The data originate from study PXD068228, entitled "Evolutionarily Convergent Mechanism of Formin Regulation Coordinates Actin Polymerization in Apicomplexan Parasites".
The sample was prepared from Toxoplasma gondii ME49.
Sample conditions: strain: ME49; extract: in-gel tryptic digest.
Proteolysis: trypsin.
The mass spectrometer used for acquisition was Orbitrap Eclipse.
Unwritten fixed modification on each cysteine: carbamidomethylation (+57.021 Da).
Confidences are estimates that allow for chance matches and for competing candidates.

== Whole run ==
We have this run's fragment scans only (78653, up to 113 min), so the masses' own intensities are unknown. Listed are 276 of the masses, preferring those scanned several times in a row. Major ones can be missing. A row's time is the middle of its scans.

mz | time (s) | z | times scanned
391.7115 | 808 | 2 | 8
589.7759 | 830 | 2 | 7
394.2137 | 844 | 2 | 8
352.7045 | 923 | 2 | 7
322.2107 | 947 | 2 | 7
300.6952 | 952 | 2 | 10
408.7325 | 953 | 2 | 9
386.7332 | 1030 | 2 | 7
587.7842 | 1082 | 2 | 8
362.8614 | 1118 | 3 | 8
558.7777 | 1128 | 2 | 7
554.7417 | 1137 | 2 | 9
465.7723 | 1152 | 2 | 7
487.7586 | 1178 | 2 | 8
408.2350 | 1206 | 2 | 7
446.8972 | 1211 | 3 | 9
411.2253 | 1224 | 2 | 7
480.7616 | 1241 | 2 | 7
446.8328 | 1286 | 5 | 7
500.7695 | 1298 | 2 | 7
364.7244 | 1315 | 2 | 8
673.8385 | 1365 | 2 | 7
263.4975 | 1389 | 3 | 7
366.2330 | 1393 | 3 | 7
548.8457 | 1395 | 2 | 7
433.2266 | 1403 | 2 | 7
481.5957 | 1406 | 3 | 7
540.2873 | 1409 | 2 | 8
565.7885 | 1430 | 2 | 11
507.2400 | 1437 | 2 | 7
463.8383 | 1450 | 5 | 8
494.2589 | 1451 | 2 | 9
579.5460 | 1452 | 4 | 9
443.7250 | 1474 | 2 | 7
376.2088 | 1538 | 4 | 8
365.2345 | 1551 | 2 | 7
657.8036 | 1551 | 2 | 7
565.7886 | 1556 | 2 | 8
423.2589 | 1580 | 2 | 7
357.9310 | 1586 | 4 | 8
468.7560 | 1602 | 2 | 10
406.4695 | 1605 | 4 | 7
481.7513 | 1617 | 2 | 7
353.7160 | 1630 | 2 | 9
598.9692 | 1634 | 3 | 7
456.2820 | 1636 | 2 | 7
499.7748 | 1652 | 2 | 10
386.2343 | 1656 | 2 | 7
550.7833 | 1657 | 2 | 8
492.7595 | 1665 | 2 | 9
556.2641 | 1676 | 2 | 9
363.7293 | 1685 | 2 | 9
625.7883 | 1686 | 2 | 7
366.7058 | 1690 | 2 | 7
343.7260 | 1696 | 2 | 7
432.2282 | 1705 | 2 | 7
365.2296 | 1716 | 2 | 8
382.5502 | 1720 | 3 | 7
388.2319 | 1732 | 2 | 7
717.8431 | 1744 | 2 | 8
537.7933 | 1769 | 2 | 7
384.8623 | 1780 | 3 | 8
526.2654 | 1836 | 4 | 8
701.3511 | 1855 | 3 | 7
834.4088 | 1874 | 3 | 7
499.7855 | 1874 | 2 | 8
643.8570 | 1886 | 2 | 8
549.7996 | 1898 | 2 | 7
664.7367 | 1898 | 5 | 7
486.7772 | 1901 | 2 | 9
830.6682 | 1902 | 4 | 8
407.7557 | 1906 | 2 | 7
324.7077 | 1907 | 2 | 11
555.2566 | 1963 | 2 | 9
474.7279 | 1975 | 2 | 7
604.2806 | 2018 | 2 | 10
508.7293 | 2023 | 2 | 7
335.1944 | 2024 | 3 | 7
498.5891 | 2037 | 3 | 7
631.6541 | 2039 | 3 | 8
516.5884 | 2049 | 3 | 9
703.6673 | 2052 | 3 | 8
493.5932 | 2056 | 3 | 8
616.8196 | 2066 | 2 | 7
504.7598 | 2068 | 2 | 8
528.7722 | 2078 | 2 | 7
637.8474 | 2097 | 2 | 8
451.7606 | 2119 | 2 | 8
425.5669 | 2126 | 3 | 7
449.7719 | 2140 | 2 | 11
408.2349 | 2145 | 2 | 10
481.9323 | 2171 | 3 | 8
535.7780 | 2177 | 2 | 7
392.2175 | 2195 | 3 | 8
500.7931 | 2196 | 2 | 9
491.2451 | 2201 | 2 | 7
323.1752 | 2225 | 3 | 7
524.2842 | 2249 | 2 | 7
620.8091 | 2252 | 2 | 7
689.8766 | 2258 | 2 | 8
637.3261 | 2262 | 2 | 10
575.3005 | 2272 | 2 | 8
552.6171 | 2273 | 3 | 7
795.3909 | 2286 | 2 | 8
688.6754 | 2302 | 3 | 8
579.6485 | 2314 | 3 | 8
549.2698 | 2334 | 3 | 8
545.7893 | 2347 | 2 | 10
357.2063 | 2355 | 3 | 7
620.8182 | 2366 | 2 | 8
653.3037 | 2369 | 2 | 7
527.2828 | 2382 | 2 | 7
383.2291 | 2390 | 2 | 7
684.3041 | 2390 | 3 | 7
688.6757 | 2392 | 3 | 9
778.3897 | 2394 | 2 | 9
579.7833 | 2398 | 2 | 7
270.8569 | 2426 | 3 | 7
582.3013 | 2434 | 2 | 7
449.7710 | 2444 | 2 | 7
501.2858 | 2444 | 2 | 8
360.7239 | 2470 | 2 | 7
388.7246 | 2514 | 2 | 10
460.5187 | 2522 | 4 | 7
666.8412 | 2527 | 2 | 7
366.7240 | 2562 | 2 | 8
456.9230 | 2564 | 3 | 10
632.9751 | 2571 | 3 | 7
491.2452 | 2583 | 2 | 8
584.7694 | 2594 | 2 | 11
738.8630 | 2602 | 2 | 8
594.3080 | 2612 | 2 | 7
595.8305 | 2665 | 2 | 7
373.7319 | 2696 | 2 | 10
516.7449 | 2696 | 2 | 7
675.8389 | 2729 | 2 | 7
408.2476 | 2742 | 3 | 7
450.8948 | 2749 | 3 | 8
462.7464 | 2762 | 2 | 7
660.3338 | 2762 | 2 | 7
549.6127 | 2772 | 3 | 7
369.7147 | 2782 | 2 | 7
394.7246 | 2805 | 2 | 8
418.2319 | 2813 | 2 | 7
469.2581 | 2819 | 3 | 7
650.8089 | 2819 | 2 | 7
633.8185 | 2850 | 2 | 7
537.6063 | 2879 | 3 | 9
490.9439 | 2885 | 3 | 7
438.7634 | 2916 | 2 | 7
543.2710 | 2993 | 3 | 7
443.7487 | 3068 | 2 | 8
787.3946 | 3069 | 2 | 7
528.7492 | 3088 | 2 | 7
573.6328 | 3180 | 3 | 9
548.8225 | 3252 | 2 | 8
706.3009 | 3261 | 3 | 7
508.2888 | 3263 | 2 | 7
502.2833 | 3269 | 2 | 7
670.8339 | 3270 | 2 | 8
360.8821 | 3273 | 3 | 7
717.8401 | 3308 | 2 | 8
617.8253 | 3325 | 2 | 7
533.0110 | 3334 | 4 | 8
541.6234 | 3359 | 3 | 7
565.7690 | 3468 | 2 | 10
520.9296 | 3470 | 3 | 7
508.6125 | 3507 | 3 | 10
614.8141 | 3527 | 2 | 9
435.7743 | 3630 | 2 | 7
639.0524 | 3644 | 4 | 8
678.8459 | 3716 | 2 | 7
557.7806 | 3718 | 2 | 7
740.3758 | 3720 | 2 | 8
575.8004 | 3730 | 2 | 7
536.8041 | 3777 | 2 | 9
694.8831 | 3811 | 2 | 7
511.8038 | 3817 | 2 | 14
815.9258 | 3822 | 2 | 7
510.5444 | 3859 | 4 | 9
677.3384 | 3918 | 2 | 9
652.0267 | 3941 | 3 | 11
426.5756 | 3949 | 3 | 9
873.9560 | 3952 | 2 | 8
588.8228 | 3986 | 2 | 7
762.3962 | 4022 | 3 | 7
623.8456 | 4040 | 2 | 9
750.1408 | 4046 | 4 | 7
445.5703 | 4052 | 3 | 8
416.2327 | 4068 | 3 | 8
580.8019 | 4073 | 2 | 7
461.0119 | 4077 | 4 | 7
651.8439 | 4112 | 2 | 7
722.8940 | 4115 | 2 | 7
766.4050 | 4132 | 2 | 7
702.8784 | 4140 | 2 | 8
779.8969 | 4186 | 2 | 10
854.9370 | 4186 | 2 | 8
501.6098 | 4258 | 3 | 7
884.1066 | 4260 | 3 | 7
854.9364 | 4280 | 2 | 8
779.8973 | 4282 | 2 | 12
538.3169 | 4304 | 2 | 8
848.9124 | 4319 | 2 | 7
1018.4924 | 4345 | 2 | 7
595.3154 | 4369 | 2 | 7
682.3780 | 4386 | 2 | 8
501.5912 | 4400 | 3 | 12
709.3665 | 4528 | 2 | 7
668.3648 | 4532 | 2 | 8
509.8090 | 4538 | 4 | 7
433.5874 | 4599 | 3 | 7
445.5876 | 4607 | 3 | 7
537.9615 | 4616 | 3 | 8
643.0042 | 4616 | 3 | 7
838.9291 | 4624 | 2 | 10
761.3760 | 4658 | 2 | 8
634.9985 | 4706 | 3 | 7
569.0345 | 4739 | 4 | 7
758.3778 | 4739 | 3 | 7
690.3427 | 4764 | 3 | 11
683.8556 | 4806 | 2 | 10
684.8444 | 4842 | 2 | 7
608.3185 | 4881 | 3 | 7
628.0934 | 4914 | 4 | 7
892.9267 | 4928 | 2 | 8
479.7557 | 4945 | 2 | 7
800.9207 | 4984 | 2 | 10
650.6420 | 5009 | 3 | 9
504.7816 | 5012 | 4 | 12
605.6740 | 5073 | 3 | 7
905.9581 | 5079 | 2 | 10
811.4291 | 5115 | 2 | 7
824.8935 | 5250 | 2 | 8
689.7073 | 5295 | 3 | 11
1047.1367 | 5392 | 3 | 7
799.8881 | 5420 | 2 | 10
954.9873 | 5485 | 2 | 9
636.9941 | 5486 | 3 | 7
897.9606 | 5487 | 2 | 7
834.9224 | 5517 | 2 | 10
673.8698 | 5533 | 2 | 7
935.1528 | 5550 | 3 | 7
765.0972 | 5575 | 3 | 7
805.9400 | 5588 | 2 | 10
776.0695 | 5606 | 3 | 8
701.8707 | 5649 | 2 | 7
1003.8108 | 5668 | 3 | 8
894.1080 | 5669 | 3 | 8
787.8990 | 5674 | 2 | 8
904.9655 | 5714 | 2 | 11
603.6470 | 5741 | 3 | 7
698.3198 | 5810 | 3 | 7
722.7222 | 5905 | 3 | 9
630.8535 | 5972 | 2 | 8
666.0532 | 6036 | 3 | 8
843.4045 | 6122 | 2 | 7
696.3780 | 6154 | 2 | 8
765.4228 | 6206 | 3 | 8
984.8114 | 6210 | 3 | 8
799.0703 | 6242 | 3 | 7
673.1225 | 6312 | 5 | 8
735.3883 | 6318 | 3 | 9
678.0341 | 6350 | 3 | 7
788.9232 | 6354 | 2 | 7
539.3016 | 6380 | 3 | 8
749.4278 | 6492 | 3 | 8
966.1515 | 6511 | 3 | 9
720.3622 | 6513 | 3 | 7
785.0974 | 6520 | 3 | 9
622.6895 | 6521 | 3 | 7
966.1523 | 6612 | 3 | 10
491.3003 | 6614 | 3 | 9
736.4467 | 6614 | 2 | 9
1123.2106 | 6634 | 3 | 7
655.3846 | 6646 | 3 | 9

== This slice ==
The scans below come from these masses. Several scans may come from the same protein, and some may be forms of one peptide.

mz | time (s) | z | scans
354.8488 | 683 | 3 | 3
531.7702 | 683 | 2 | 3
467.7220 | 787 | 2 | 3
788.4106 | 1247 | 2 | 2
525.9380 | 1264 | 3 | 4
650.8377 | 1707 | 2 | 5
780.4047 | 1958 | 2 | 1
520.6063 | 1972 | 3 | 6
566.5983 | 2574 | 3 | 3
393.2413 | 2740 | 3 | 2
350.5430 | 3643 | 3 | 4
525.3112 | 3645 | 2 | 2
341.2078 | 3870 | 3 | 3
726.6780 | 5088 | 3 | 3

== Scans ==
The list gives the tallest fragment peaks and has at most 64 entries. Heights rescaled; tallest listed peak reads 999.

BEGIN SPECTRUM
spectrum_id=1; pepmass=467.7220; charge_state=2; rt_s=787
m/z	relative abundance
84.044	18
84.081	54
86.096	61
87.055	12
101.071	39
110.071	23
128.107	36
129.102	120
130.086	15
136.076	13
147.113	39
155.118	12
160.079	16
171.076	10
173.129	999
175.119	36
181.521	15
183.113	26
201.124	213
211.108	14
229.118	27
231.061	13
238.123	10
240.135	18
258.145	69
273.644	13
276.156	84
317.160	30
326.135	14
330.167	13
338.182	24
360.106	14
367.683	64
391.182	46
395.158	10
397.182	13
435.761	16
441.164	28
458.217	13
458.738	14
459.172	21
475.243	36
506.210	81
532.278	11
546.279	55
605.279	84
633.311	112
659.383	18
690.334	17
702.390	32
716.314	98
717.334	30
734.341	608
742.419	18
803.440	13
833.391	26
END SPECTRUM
Fragment annotation: y(1) +K 147.113; y(2) +E 276.156; y(3) +D 391.182; y(4) +D 506.210; y(5) +V 605.279; y(7) +VE 833.391; b(2) +TV 201.124; b(3) +E 330.167; y(1)-H2O 129.102; y(1)-NH3 130.086; y(2)-H2O 258.145; y(6)-H2O 716.314; b(2)-H2O 183.113; a(2) 173.129; internal-VE-H2O 211.108; internal-VE 229.118; internal-DD 231.061; internal-DDE 360.106; internal-EVDD 459.172; imm. E-H2O 84.044; imm. K-NH3 84.081
Peptide: TVEVDDEK (99%)
From: Ribosomal protein RPS6 (TGRH88_009220, A0A7J6KCE7)

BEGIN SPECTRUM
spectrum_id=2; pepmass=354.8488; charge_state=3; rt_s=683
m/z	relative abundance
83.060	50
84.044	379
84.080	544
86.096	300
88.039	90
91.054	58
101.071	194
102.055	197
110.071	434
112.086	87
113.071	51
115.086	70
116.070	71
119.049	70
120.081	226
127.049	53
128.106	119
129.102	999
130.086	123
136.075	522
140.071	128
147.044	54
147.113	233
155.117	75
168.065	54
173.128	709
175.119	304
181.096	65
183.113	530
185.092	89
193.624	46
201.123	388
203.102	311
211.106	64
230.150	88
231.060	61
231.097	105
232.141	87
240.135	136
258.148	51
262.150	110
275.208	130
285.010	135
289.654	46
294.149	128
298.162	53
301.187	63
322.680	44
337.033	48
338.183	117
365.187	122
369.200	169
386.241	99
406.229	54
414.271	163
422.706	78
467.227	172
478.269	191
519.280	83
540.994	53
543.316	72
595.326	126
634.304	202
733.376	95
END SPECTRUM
Compared with scan 1, the neutral mass is about 128.10 Da heavier. Shared peaks include that scan's b(2) and y(1). Shifted by that mass: that scan's y(3) to 519.280 (y(4) here), y(4) to 634.304 (y(5) here), y(5) to 733.376 (y(6) here).
Fragment annotation: y(1) +K 147.113; y(2) +K 275.208; y(4) +DE 519.280; y(5) +D 634.304; y(6) +V 733.376; b(2) +TV 201.123; y(1)-H2O 129.102; y(1)-NH3 130.086; y(3)-H2O 386.241; y(3)-H2O^2 193.624; y(7)-H2O^2 422.706; b(2)-H2O 183.113; a(2) 173.128; imm. E-H2O 84.044; imm. K-NH3 84.080; imm. D 88.039; imm. E 102.055
Peptide: TVEVDDEKK (99%)
From: Ribosomal protein RPS6 (TGRH88_009220, A0A7J6KCE7)

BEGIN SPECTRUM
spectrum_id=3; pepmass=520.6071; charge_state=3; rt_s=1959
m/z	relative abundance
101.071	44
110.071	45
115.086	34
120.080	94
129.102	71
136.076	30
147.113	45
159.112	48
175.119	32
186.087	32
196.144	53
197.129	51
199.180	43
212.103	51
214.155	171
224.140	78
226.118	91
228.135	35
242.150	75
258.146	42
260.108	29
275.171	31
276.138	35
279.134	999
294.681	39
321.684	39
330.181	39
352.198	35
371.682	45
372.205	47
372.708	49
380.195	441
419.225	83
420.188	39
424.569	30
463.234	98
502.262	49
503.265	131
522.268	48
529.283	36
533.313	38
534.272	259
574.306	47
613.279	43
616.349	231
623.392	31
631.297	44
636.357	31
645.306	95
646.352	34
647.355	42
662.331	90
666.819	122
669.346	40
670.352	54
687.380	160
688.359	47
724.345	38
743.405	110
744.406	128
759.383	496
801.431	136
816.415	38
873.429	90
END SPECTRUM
Fragment annotation: y(1) +K 147.113; y(2) +Q 275.171; y(4) +GM 463.234; y(5) +A 534.272; y(6) +Q 662.331; y(7) +P 759.383; y(7)^2 380.195; y(8) +N 873.429; y(10)^2 +LA 529.283; b(2) +M(ox)K 276.138; b(4) +LN 503.265; b(5) +L 616.349; b(7) +AN 801.431; y(1)-H2O 129.102; y(2)-NH3 258.146; y(6)-NH3 645.306; y(7)-NH3^2 371.682; b(6)-CH4SO 623.392; internal-AN 186.087; internal-NP 212.103; internal-PQ 226.118; internal-LN 228.135; internal-MQ 260.108; internal-PQAGMQ 613.279; imm. Q 101.071
Peptide: M(ox)KLNLANPQAGMQK (99%)
From: Ribosomal protein RPS6 (TGRH88_009220, A0A7J6KCE7)

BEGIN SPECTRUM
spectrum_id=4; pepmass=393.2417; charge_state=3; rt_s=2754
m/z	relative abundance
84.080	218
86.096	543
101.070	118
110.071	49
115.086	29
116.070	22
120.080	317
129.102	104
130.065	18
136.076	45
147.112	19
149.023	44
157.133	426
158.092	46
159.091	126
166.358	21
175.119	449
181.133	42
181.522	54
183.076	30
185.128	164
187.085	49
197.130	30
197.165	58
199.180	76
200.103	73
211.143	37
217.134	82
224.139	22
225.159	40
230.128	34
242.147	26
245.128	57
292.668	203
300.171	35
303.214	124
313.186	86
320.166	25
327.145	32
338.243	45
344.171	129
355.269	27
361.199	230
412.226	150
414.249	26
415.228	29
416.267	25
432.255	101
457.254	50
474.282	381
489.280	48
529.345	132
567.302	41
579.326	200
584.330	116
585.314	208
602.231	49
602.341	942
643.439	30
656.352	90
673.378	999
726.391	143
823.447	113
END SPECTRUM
Fragment annotation: y(1) +R 175.119; y(2) +K 303.214; y(3) +E 432.255; y(4) +F 579.326; y(5) +F 726.391; y(6) +P 823.447; y(6)^2 412.226; b(3) +KLL 355.269; y(1)-NH3 158.092; y(3)-H2O 414.249; y(3)-NH3 415.228; b(2)-NH3 225.159; b(3)-NH3 338.243; imm. K-NH3 84.080; imm. L/I 86.096; imm. F 120.080
Peptide: KLLPFFEKR (99%)
From: Ribosomal protein RPS6 (TGRH88_009220, A0A7J6KCE7)

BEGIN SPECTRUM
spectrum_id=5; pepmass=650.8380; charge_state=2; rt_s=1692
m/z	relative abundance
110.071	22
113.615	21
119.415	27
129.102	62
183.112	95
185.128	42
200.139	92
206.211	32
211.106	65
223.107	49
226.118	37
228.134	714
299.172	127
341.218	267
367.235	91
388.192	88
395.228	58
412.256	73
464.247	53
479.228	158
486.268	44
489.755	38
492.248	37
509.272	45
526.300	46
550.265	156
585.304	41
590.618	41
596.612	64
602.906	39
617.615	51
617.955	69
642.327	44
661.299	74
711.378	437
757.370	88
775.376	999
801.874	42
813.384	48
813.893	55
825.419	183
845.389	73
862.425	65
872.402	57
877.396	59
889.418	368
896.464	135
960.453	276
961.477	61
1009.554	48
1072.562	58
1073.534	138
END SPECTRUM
Fragment annotation: y(4) 479.228; y(5) +A 550.265; y(7) +PQ 775.376; y(7)^2 388.192; y(8) +N 889.418; y(9) +A 960.453; y(10) +L 1073.534; b(2) +LN 228.134; b(3) +L 341.218; b(4) +A 412.256; b(5) +N 526.300; y(1)-H2O 129.102; y(5)-CH4SO 486.268; y(6)-NH3 661.299; y(7)-CH4SO 711.378; y(8)-CH4SO 825.419; b(2)-NH3 211.106; b(4)-NH3 395.228; b(5)-NH3 509.272; a(2) 200.139; prec-NH3^2 642.327; internal-LA 185.128; internal-PQ 226.118; internal-NLA 299.172
Peptide: LNLANPQAGM(ox)QK (99%)
From: Ribosomal protein RPS6 (TGRH88_009220, A0A7J6KCE7)

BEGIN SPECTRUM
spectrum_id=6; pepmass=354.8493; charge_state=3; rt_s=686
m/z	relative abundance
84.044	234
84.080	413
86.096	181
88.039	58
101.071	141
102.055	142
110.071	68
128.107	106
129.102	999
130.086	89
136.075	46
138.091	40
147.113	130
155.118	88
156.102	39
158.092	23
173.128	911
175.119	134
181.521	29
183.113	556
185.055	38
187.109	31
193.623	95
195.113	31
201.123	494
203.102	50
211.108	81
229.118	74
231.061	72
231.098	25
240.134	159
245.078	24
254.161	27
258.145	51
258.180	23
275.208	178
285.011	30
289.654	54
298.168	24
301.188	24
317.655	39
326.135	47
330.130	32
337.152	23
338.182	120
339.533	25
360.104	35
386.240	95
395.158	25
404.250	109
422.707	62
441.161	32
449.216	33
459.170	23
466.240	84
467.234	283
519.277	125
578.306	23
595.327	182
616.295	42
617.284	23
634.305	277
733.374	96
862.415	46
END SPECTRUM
The same precursor as scan 2 and at about the same time. Shared peaks include that scan's b(2), y(1), y(2), y(4), y(5) and y(6).
Fragment annotation: y(1) +K 147.113; y(2) +K 275.208; y(3) +E 404.250; y(4) +D 519.277; y(5) +D 634.305; y(5)^2 317.655; y(6) +V 733.374; y(7) +E 862.415; b(2) +TV 201.123; y(1)-H2O 129.102; y(1)-NH3 130.086; y(2)-NH3 258.180; y(3)-H2O 386.240; y(3)-H2O^2 193.623; y(5)-H2O 616.295; y(7)-H2O^2 422.707; b(2)-H2O 183.113; a(2) 173.128; internal-VE-H2O 211.108; internal-VE 229.118; internal-DD 231.061; internal-EK-H2O 240.134; internal-DE 245.078; internal-EK 258.145; internal-VDD 330.130; internal-DDE 360.104; internal-EVDD 459.170; imm. E-H2O 84.044; imm. K-NH3 84.080; imm. D 88.039; imm. E 102.055
Peptide: TVEVDDEKK (99%)
From: Ribosomal protein RPS6 (TGRH88_009220, A0A7J6KCE7)

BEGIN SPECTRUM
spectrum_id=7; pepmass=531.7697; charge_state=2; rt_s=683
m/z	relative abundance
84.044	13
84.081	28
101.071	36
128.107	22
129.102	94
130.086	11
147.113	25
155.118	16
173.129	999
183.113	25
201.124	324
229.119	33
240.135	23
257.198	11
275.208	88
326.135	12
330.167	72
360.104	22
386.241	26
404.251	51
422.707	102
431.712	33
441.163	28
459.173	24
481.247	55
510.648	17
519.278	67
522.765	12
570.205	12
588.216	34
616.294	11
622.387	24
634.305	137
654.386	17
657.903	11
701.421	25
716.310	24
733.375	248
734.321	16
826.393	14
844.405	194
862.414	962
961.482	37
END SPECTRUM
Same neutral mass as scan 2, in a different charge state and at about the same time. The peaks in common include scan 2's b(2), y(1), y(2), y(4), y(5) and y(6).
Fragment annotation: y(1) +K 147.113; y(2) +K 275.208; y(3) +E 404.251; y(4) +D 519.278; y(5) +D 634.305; y(6) +V 733.375; y(7) +E 862.414; y(7)^2 431.712; y(8) +V 961.482; y(8)^2 481.247; b(2) +TV 201.124; b(3) +E 330.167; y(1)-H2O 129.102; y(1)-NH3 130.086; y(2)-H2O 257.198; y(3)-H2O 386.241; y(5)-H2O 616.294; y(7)-H2O 844.405; y(7)-H2O^2 422.707; b(2)-H2O 183.113; a(2) 173.129; prec-H2O^2 522.765; internal-VE 229.119; internal-DDE 360.104; internal-EVDD 459.173; imm. E-H2O 84.044; imm. K-NH3 84.081
Peptide: TVEVDDEKK (99%)
From: Ribosomal protein RPS6 (TGRH88_009220, A0A7J6KCE7)

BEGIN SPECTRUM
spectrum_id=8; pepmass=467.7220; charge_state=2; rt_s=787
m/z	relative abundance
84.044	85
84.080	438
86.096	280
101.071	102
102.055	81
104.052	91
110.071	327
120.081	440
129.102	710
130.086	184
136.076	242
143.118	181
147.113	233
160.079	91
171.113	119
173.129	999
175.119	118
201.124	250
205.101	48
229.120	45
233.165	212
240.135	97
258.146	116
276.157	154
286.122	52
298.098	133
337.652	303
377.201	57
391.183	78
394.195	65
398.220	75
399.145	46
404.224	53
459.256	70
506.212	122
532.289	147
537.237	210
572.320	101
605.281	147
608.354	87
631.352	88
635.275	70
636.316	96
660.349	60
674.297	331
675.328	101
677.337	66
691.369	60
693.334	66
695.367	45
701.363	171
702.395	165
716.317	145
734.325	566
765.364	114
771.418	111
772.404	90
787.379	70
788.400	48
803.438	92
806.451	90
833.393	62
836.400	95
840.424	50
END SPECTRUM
Same precursor as scan 1 and at about the same time. The peaks in common include that scan's b(2), y(1), y(2), y(3), y(4), y(5) and y(7).
Fragment annotation: y(1) +K 147.113; y(2) +E 276.157; y(3) +D 391.183; y(4) +D 506.212; y(5) +V 605.281; y(6) +E 734.325; y(7) +V 833.393; b(2) +TV 201.124; y(1)-H2O 129.102; y(1)-NH3 130.086; y(2)-H2O 258.146; y(6)-H2O 716.317; a(2) 173.129; imm. E-H2O 84.044; imm. K-NH3 84.080; imm. E 102.055
Peptide: TVEVDDEK (99%)
From: Ribosomal protein RPS6 (TGRH88_009220, A0A7J6KCE7)
Looks chimeric with: MTAVQTQR, charge 2, m/z 467.74; its peaks: y(1) 175.119; y(3) 404.224; y(4) 532.289; y(5) 631.352; y(6) 702.395; y(7) 803.438

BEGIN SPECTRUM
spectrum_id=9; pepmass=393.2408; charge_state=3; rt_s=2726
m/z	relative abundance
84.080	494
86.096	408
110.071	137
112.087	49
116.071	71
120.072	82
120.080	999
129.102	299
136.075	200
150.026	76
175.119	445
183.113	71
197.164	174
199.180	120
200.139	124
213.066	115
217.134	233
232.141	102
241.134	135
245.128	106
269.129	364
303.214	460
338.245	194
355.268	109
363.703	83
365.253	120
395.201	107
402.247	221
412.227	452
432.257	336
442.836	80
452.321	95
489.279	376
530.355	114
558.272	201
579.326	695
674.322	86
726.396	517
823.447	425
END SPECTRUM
Same precursor as scan 4 and at about the same time. Recurring here: that scan's b(3), y(1), y(2), y(3), y(4), y(5), y(6) and y(6)^2.
Fragment annotation: y(1) +R 175.119; y(2) +K 303.214; y(3) +E 432.257; y(4) +F 579.326; y(5) +F 726.396; y(5)^2 363.703; y(6) +P 823.447; y(6)^2 412.227; b(3) +KLL 355.268; b(4) +P 452.321; b(3)-NH3 338.245; internal-PF-CO 217.134; internal-PF 245.128; imm. K-NH3 84.080; imm. L/I 86.096; imm. R-NH3 112.087; imm. F 120.080
Peptide: KLLPFFEKR (99%)
From: Ribosomal protein RPS6 (TGRH88_009220, A0A7J6KCE7)

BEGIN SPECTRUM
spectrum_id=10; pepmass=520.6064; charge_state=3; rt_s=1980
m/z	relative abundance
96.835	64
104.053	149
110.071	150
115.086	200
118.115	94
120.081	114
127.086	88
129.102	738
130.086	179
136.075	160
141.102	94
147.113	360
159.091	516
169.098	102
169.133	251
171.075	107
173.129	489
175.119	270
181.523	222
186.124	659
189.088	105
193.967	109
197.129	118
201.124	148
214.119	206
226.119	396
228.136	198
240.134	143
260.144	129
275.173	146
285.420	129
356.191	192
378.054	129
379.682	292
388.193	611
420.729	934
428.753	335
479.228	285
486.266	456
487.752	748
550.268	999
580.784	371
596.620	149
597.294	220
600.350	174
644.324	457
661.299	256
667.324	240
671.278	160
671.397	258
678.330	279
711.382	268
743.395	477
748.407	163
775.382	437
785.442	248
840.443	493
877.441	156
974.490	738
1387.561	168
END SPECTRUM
Relative to scan 5, this peptide measures about 259.14 Da heavier. Shared peaks include that scan's y(4), y(5), y(7) and y(7)^2. Shifted by that mass: scan 5's b(3) to 600.350 (b(5) here), b(4) to 671.397 (b(6) here), b(5) to 785.442 (b(7) here).
Fragment annotation: y(1) +K 147.113; y(2) +Q 275.173; y(4) +GM(ox) 479.228; y(5) +A 550.268; y(6) +Q 678.330; y(7) +P 775.382; y(7)^2 388.193; b(2) +MK 260.144; b(5) +LNL 600.350; b(6) +A 671.397; b(7) +N 785.442; y(1)-H2O 129.102; y(1)-NH3 130.086; y(5)-CH4SO 486.266; y(6)-NH3 661.299; y(7)-CH4SO 711.382; y(7)-CH4SO^2 356.191; y(7)-NH3^2 379.682; imm. M 104.053
Peptide: MKLNLANPQAGM(ox)QK (99%)
From: Ribosomal protein RPS6 (TGRH88_009220, A0A7J6KCE7)

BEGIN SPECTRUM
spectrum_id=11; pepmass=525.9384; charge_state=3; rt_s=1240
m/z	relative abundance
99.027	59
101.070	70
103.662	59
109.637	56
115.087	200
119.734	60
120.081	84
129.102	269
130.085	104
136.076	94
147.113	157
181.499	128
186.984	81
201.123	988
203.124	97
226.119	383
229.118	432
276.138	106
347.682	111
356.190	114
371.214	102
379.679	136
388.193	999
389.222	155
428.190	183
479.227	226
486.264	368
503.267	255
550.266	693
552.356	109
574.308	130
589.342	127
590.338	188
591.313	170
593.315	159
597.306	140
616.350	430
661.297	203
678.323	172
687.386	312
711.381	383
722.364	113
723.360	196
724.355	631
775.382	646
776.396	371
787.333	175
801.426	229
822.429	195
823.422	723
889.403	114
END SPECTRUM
Compared with scan 3, the neutral mass is about 15.99 Da heavier. Shared peaks include scan 3's b(2), b(4), b(5), b(7) and y(1). Moved by the same mass, divided by the ion's charge: scan 3's y(4) to 479.227, y(5) to 550.266, y(6) to 678.323, y(7) to 775.382, y(7)^2 to 388.193.
Fragment annotation: y(1) +K 147.113; y(4) +GM(ox)Q 479.227; y(5) +A 550.266; y(6) +Q 678.323; y(7) +P 775.382; y(7)^2 388.193; b(2) +M(ox)K 276.138; b(3) +L 389.222; b(4) +N 503.267; b(5) +L 616.350; b(6) +A 687.386; b(7) +N 801.426; y(1)-H2O 129.102; y(1)-NH3 130.085; y(5)-CH4SO 486.264; y(6)-NH3 661.297; y(7)-CH4SO 711.381; y(7)-NH3^2 379.679; b(3)-H2O 371.214; imm. Q 101.070
Peptide: M(ox)KLNLANPQAGM(ox)QK (99%)
From: Ribosomal protein RPS6 (TGRH88_009220, A0A7J6KCE7)

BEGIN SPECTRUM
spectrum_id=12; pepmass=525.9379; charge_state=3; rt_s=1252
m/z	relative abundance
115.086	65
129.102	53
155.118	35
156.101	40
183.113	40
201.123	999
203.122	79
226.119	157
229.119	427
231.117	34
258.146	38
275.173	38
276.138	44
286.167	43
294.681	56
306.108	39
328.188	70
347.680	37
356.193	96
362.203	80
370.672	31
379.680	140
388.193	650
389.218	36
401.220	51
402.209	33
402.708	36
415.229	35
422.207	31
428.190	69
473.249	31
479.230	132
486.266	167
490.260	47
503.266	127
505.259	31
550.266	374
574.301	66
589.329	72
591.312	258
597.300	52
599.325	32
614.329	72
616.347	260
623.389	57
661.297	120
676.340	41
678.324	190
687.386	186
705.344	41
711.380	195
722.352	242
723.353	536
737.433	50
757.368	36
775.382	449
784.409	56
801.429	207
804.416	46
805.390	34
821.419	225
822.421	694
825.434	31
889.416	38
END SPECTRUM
Same precursor as scan 11 and at about the same time. Shared peaks include that scan's b(5), b(6), b(7), y(4), y(5), y(6), y(7) and y(7)^2.
Fragment annotation: y(2) +QK 275.173; y(3) +M(ox) 422.207; y(4) +G 479.230; y(5) +A 550.266; y(6) +Q 678.324; y(7) +P 775.382; y(7)^2 388.193; y(8) +N 889.416; b(2) +M(ox)K 276.138; b(3) +L 389.218; b(4) +N 503.266; b(5) +L 616.347; b(6) +A 687.386; b(7) +N 801.429; b(7)^2 401.220; y(1)-H2O 129.102; y(2)-NH3 258.146; y(4)-CH4SO 415.229; y(5)-CH4SO 486.266; y(6)-CH4SO 614.329; y(6)-NH3 661.297; y(7)-CH4SO 711.380; y(7)-CH4SO^2 356.193; y(7)-NH3^2 379.680; b(5)-NH3 599.325; b(6)-CH4SO 623.389; b(7)-CH4SO 737.433; b(7)-NH3 784.409; b(9)-NH3^2 505.259
Peptide: M(ox)KLNLANPQAGM(ox)QK (99%)
From: Ribosomal protein RPS6 (TGRH88_009220, A0A7J6KCE7)

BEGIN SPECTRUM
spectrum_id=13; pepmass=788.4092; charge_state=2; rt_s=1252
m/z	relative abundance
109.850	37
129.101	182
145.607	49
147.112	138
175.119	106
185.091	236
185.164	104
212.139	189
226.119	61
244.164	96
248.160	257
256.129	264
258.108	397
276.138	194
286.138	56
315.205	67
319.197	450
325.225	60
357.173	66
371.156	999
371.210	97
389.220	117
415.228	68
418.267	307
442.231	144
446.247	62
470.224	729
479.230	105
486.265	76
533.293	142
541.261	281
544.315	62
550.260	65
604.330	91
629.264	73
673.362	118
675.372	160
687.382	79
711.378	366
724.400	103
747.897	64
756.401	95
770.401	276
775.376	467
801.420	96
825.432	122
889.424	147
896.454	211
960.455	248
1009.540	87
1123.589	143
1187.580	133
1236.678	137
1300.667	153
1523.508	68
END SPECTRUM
The same neutral mass as scan 11, at another charge and at about the same time. Recurring here: that scan's b(2), b(3), b(6), b(7), y(1), y(4), y(5) and y(7).
Fragment annotation: y(1) +K 147.112; y(4) +GM(ox)Q 479.230; y(5) +A 550.260; y(7) +PQ 775.376; y(8) +N 889.424; y(9) +A 960.455; y(11) +NL 1187.580; y(12) +L 1300.667; b(2) +M(ox)K 276.138; b(3) +L 389.220; b(6) +NLA 687.382; b(7) +N 801.420; y(1)-H2O 129.101; y(4)-CH4SO 415.228; y(5)-CH4SO 486.265; y(7)-CH4SO 711.378; y(9)-CH4SO 896.454; y(10)-CH4SO 1009.540; y(11)-CH4SO 1123.589; b(2)-CH4SO 212.139; b(3)-CH4SO 325.225; b(3)-H2O 371.210; prec-CH4SO^2 756.401
Peptide: M(ox)KLNLANPQAGM(ox)QK (90%)
From: Ribosomal protein RPS6 (TGRH88_009220, A0A7J6KCE7)

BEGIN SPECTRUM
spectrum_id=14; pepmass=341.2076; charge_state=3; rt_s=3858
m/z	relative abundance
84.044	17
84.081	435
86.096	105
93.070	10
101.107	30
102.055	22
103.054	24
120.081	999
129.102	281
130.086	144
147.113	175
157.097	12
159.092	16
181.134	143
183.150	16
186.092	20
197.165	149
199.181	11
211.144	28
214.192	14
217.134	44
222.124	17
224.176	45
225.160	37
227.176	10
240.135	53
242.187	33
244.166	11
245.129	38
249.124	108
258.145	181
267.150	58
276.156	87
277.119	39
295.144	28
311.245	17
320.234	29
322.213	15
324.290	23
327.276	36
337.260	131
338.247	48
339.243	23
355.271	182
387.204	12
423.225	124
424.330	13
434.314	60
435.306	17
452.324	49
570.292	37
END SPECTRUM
Compared with scan 9, the neutral mass is about 156.10 Da lighter. Recurring here: that scan's b(3) and b(4). Shifted by that mass: that scan's y(2) to 147.113 (y(1) here), y(3) to 276.156 (y(2) here), y(4) to 423.225 (y(3) here), y(5) to 570.292 (y(4) here).
Fragment annotation: y(1) +K 147.113; y(2) +E 276.156; y(3) +F 423.225; y(4) +F 570.292; b(2) +KL 242.187; b(3) +L 355.271; b(4) +P 452.324; y(1)-H2O 129.102; y(1)-NH3 130.086; y(2)-H2O 258.145; b(2)-H2O 224.176; b(2)-NH3 225.160; b(3)-H2O 337.260; b(3)-NH3 338.247; b(4)-H2O 434.314; a(1) 101.107; a(2) 214.192; a(3) 327.276; a(4) 424.330; internal-LP-CO 183.150; internal-LL-CO 199.181; internal-LP 211.144; internal-PF-CO 217.134; internal-LL 227.176; internal-PF 245.129; internal-FE-CO 249.124; internal-FF-CO 267.150; internal-FE 277.119; internal-FF 295.144; imm. E-H2O 84.044; imm. K-NH3 84.081; imm. L/I 86.096; imm. E 102.055; imm. F 120.081
Peptide: KLLPFFEK (99%)
From: Ribosomal protein RPS6 (TGRH88_009220, A0A7J6KCE7)

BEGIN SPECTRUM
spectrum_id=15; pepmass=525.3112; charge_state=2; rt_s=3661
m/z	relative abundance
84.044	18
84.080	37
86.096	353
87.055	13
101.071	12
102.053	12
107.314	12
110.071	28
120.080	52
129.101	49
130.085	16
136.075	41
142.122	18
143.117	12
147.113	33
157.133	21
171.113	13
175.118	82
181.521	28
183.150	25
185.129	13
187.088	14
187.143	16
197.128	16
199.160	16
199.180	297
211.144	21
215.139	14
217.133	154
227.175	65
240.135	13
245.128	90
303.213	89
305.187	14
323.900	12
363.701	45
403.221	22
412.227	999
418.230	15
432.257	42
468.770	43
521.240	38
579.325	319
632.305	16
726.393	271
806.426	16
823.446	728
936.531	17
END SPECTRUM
Relative to scan 9, this peptide measures about 128.09 Da lighter. The peaks in common include that scan's y(1), y(2), y(3), y(4), y(5), y(5)^2, y(6) and y(6)^2. Shifted by that mass: that scan's b(3) to 227.175 (b(2) here).
Fragment annotation: y(1) +R 175.118; y(2) +K 303.213; y(3) +E 432.257; y(4) +F 579.325; y(5) +F 726.393; y(5)^2 363.701; y(6) +P 823.446; y(6)^2 412.227; y(7) +L 936.531; y(7)^2 468.770; b(2) +LL 227.175; y(6)-NH3 806.426; y(6)-H2O^2 403.221; a(2) 199.180; internal-LP-CO 183.150; internal-LP 211.144; internal-PF-CO 217.133; internal-PF 245.128; internal-PFFE 521.240; imm. E-H2O 84.044; imm. K-NH3 84.080; imm. L/I 86.096; imm. F 120.080
Peptide: LLPFFEKR (99%)
From: Ribosomal protein RPS6 (TGRH88_009220, A0A7J6KCE7)

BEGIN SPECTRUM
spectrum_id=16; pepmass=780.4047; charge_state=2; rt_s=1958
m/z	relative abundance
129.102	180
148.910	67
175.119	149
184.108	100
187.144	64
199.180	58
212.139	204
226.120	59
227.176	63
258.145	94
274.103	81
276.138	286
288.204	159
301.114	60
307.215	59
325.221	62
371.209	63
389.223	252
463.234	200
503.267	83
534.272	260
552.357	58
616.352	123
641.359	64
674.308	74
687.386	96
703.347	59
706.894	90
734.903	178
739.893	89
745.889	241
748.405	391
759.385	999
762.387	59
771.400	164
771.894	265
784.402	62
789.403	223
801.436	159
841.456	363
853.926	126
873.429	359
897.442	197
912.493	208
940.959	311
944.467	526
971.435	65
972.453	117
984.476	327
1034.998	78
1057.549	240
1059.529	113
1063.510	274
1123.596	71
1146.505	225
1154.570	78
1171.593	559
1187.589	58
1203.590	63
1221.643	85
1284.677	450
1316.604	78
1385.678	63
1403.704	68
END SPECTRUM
Same neutral mass as scan 3, in a different charge state and at about the same time. Recurring here: that scan's b(2), b(4), b(5), b(7), y(4), y(5), y(7) and y(8).
Fragment annotation: y(4) 463.234; y(5) +A 534.272; y(7) +PQ 759.385; y(8) +N 873.429; y(9) +A 944.467; y(10) +L 1057.549; y(11) +N 1171.593; y(12) +L 1284.677; y(13)^2 +K 706.894; b(2) +M(ox)K 276.138; b(3) +L 389.223; b(4) +N 503.267; b(5) +L 616.352; b(6) +A 687.386; b(7) +N 801.436; y(1)-H2O 129.102; y(2)-NH3 258.145; y(11)-NH3 1154.570; b(2)-CH4SO 212.139; b(3)-H2O 371.209; b(7)-NH3 784.402; b(12)-CH4SO 1221.643; prec-CH4SO^2 748.405; prec-H2O^2 771.400; prec-NH3^2 771.894; internal-PQ 226.120
Peptide: M(ox)KLNLANPQAGMQK (99%)
From: Ribosomal protein RPS6 (TGRH88_009220, A0A7J6KCE7)

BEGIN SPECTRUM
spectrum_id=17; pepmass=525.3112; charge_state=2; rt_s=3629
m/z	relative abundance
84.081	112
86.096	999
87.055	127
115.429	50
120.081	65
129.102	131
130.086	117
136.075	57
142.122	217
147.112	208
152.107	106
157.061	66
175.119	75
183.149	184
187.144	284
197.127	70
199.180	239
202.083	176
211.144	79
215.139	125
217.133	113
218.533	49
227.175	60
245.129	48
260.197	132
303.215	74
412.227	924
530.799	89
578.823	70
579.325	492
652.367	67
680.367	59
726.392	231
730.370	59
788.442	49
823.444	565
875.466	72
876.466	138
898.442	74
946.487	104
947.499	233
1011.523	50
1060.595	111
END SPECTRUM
The same precursor as scan 15. Recurring here: that scan's b(2), y(1), y(2), y(4), y(5), y(6) and y(6)^2.
Fragment annotation: y(1) +R 175.119; y(2) +K 303.215; y(4) +FE 579.325; y(5) +F 726.392; y(6) +P 823.444; y(6)^2 412.227; b(2) +LL 227.175; a(2) 199.180; internal-LP-CO 183.149; internal-LP 211.144; internal-PF-CO 217.133; internal-PF 245.129; imm. K-NH3 84.081; imm. L/I 86.096; imm. F 120.081
Peptide: LLPFFEKR (99%)
From: Ribosomal protein RPS6 (TGRH88_009220, A0A7J6KCE7)

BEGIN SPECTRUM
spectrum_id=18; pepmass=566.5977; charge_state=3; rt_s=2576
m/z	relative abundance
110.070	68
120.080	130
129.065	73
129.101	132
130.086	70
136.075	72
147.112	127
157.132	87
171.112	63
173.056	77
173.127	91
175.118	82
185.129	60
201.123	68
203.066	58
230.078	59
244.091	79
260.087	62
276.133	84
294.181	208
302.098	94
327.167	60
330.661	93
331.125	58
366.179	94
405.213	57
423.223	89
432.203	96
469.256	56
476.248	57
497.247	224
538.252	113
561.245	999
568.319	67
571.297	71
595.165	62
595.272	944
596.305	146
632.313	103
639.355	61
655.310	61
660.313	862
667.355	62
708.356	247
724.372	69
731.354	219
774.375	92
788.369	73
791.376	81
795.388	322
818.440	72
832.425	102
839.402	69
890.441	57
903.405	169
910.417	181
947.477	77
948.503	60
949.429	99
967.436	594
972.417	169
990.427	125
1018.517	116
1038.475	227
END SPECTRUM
Fragment annotation: y(1) +K 147.112; y(2) +F 294.181; y(3) +E 423.223; y(4) +D 538.252; y(5) +G 595.272; y(6) +I 708.356; y(7) +S 795.388; y(8) +D 910.417; y(9) +G 967.436; y(10) +A 1038.475; b(4) 432.203; b(5) +E 561.245; b(6) +V 660.313; b(6)^2 330.661; b(7) +A 731.354; b(7)^2 366.179; b(8) +G 788.369; b(9) +D 903.405; b(10) +S 990.427; y(1)-H2O 129.101; y(1)-NH3 130.086; y(3)-H2O 405.213; y(9)-H2O 949.429; b(5)-CH4SO 497.247; b(7)-CH4SO 667.355; b(8)-CH4SO 724.372; b(9)-CH4SO 839.402; b(10)-H2O 972.417; internal-GA 129.065; internal-VA 171.112; internal-GD 173.056; internal-SI-CO 173.127; internal-SI 201.123; internal-DS 203.066; internal-AGD 244.091; internal-GDS 260.087; internal-GDE 302.098; internal-AGDS 331.125; imm. F 120.080
Peptide: RM(ox)GAEVAGDSIGDEFK (99%)
From: Ribosomal protein RPS6 (TGRH88_009220, A0A7J6KCE7)

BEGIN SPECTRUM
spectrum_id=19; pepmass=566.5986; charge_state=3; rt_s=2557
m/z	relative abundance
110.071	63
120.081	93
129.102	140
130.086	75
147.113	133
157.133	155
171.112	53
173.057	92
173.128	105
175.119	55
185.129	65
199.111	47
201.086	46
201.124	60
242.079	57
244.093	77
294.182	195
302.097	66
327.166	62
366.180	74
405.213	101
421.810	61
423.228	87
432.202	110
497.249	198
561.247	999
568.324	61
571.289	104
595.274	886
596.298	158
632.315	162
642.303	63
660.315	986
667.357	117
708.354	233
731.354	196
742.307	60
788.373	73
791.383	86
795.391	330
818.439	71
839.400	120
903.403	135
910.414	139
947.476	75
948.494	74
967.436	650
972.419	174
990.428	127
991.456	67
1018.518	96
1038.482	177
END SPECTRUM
The same precursor as scan 18 and at about the same time. Shared peaks include that scan's y(2), y(3), y(5), y(6), y(7), y(8), y(9) and y(10).
Fragment annotation: y(1) +K 147.113; y(2) +F 294.182; y(3) +E 423.228; y(5) +GD 595.274; y(6) +I 708.354; y(7) +S 795.391; y(8) +D 910.414; y(9) +G 967.436; y(10) +A 1038.482; b(4) 432.202; b(5) +E 561.247; b(6) +V 660.315; b(7) +A 731.354; b(7)^2 366.180; b(8) +G 788.373; b(9) +D 903.403; b(10) +S 990.428; y(1)-H2O 129.102; y(1)-NH3 130.086; y(3)-H2O 405.213; b(5)-CH4SO 497.249; b(6)-H2O 642.303; b(7)-CH4SO 667.357; b(9)-CH4SO 839.400; b(10)-H2O 972.419; a(6) 632.315; internal-VA 171.112; internal-GD 173.057; internal-SI-CO 173.128; internal-AE 201.086; internal-SI 201.124; internal-AGD 244.093; internal-GDE 302.097; imm. F 120.081
Peptide: RM(ox)GAEVAGDSIGDEFK (99%)
From: Ribosomal protein RPS6 (TGRH88_009220, A0A7J6KCE7)

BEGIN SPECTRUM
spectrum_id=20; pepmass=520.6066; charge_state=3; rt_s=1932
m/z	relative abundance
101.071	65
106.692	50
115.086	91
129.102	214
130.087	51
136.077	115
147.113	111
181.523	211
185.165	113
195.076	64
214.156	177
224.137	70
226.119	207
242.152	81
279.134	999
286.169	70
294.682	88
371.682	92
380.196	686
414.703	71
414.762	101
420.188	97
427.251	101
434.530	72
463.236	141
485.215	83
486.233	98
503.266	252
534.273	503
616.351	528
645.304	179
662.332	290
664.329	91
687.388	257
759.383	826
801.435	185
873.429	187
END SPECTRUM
The same precursor as scan 3 and at about the same time. Shared peaks include that scan's b(7), y(1), y(4), y(5), y(6), y(7), y(7)^2 and y(8).
Fragment annotation: y(1) +K 147.113; y(4) +GMQ 463.236; y(5) +A 534.273; y(6) +Q 662.332; y(7) +P 759.383; y(7)^2 380.196; y(8) +N 873.429; b(4) 503.266; b(5) +L 616.351; b(6) +A 687.388; b(7) +N 801.435; y(1)-H2O 129.102; y(1)-NH3 130.087; y(6)-NH3 645.304; y(7)-NH3^2 371.682; internal-PQ 226.119; imm. Q 101.071
Peptide: M(ox)KLNLANPQAGMQK (99%)
From: Ribosomal protein RPS6 (TGRH88_009220, A0A7J6KCE7)

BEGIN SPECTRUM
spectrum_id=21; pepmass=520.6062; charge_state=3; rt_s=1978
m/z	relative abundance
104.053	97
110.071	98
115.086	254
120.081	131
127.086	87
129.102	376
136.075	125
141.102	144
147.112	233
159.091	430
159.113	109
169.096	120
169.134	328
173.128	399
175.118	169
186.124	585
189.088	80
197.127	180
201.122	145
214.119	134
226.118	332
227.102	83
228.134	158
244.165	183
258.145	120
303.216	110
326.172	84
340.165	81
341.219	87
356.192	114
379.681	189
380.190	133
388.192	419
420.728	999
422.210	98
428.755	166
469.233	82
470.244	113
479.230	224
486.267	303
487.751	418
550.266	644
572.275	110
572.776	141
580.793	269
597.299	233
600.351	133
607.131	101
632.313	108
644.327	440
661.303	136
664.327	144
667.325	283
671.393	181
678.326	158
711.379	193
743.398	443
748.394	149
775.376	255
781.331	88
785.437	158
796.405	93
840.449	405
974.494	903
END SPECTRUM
The same precursor as scan 10 and at about the same time. Recurring here: that scan's b(6), b(7), y(1), y(4), y(5), y(6), y(7) and y(7)^2.
Fragment annotation: y(1) +K 147.112; y(3) +M(ox)Q 422.210; y(4) +G 479.230; y(5) +A 550.266; y(6) +Q 678.326; y(7) +P 775.376; y(7)^2 388.192; b(5) 600.351; b(6) +A 671.393; b(7) +N 785.437; y(1)-H2O 129.102; y(2)-NH3 258.145; y(5)-CH4SO 486.267; y(6)-NH3 661.303; y(7)-CH4SO 711.379; y(7)-CH4SO^2 356.192; y(7)-NH3^2 379.681; b(4)-NH3 470.244; internal-NPQ 340.165; internal-LNL 341.219; imm. M 104.053
Peptide: MKLNLANPQAGM(ox)QK (99%)
From: Ribosomal protein RPS6 (TGRH88_009220, A0A7J6KCE7)

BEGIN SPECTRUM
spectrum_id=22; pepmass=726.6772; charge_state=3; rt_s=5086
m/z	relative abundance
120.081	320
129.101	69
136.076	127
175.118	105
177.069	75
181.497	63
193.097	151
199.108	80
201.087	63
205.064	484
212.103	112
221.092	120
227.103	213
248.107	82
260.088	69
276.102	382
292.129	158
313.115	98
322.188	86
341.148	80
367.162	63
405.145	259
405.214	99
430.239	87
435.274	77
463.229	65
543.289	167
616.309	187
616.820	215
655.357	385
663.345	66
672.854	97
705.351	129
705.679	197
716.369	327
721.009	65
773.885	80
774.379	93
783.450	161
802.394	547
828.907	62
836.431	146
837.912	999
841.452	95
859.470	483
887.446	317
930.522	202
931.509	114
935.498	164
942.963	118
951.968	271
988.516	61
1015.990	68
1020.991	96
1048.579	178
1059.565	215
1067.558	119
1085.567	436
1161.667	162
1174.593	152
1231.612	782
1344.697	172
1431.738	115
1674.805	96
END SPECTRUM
Fragment annotation: y(1) +R 175.118; y(2) +F 322.188; y(3) +I 435.274; y(5) +GY 655.357; y(6) +K 783.450; y(7) +F 930.522; y(8) +E 1059.565; y(9) +D 1174.593; y(10) +G 1231.612; y(10)^2 616.309; y(11) +I 1344.697; y(11)^2 672.854; y(12) +S 1431.738; y(12)^2 716.369; y(13)^2 +D 773.885; y(14)^2 +G 802.394; y(15) +A 1674.805; y(15)^2 837.912; y(16)^2 +V 887.446; y(17)^2 +E 951.968; y(19)^2 +GA 1015.990; b(2) +M(ox)G 205.064; b(3) +A 276.102; b(4) +E 405.145; y(15)-H2O^2 828.907; y(17)-H2O^2 942.963; b(3)-CH4SO 212.103; b(4)-CH4SO 341.148; a(2) 177.069; a(3) 248.107; prec-CH4SO^3 705.351; prec-NH3^3 721.009; internal-GY-CO 193.097; internal-AE 201.087; internal-GY 221.092; internal-GDS 260.088; imm. F 120.081; imm. Y 136.076; prec-CH4SO^3 M+1 705.679
Peptide: M(ox)GAEVAGDSIGDEFKGYIFR (99%)
From: Ribosomal protein RPS6 (TGRH88_009220, A0A7J6KCE7)
Looks chimeric with: YQLLVDGTVAAFR, charge 2, m/z 726.90; its peaks: b(2) 292.129; b(3) 405.214; y(8) 836.431; y(9) 935.498; y(10) 1048.579; y(11) 1161.667

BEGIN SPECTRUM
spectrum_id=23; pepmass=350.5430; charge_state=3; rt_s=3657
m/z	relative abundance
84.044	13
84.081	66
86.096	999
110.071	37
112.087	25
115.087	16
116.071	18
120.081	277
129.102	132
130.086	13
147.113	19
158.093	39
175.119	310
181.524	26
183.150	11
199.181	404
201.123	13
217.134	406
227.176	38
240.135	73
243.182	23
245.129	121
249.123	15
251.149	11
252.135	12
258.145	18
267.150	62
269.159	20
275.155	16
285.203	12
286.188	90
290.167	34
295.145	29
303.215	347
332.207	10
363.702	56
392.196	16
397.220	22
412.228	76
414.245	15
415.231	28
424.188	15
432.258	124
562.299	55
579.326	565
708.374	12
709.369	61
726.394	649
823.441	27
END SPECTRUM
The same neutral mass as scan 15, in a different charge state and at about the same time. Shared peaks include scan 15's y(1), y(2), y(3), y(4), y(5), y(5)^2, y(6) and y(6)^2.
Fragment annotation: y(1) +R 175.119; y(2) +K 303.215; y(3) +E 432.258; y(4) +F 579.326; y(4)^2 290.167; y(5) +F 726.394; y(5)^2 363.702; y(6) +P 823.441; y(6)^2 412.228; y(6)^3 275.155; b(2) +LL 227.176; y(1)-NH3 158.093; y(2)-H2O 285.203; y(2)-NH3 286.188; y(3)-H2O 414.245; y(3)-NH3 415.231; y(4)-NH3 562.299; y(5)-NH3 709.369; a(2) 199.181; internal-PF-CO 217.134; internal-EK-H2O 240.135; internal-PF 245.129; internal-EK 258.145; internal-FF-CO 267.150; internal-FF 295.145; internal-PFF 392.196; internal-FFE 424.188; imm. E-H2O 84.044; imm. K-NH3 84.081; imm. L/I 86.096; imm. R-NH3 112.087; imm. F 120.081
Peptide: LLPFFEKR (99%)
From: Ribosomal protein RPS6 (TGRH88_009220, A0A7J6KCE7)

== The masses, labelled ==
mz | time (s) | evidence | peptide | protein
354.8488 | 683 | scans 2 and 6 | TVEVDDEKK | Ribosomal protein RPS6 (A0A7J6KCE7)
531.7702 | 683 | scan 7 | TVEVDDEKK | Ribosomal protein RPS6 (A0A7J6KCE7)
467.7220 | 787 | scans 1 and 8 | TVEVDDEK | Ribosomal protein RPS6 (A0A7J6KCE7)
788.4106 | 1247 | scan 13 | M(ox)KLNLANPQAGM(ox)QK | Ribosomal protein RPS6 (A0A7J6KCE7)
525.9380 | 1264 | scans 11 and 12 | M(ox)KLNLANPQAGM(ox)QK | Ribosomal protein RPS6 (A0A7J6KCE7)
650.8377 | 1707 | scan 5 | LNLANPQAGM(ox)QK | Ribosomal protein RPS6 (A0A7J6KCE7)
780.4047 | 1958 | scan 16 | M(ox)KLNLANPQAGMQK | Ribosomal protein RPS6 (A0A7J6KCE7)
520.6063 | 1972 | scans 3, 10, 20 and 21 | M(ox)KLNLANPQAGMQK | Ribosomal protein RPS6 (A0A7J6KCE7)
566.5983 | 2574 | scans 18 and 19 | RM(ox)GAEVAGDSIGDEFK | Ribosomal protein RPS6 (A0A7J6KCE7)
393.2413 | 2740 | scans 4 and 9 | KLLPFFEKR | Ribosomal protein RPS6 (A0A7J6KCE7)
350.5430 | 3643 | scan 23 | LLPFFEKR | Ribosomal protein RPS6 (A0A7J6KCE7)
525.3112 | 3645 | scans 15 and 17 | LLPFFEKR | Ribosomal protein RPS6 (A0A7J6KCE7)
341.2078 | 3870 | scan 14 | KLLPFFEK | Ribosomal protein RPS6 (A0A7J6KCE7)
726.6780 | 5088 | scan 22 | M(ox)GAEVAGDSIGDEFKGYIFR | Ribosomal protein RPS6 (A0A7J6KCE7)

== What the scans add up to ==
- Scans 1, 2, 3, 4, 5, 6, 7, 8, 9, 10, 11, 12, 13, 14, 15, 16, 17, 18, 19, 20, 21, 22 and 23: 9 peptides of Ribosomal protein RPS6 (TGRH88_009220, A0A7J6KCE7). These scans cover residues 59-109 of its 314 residues.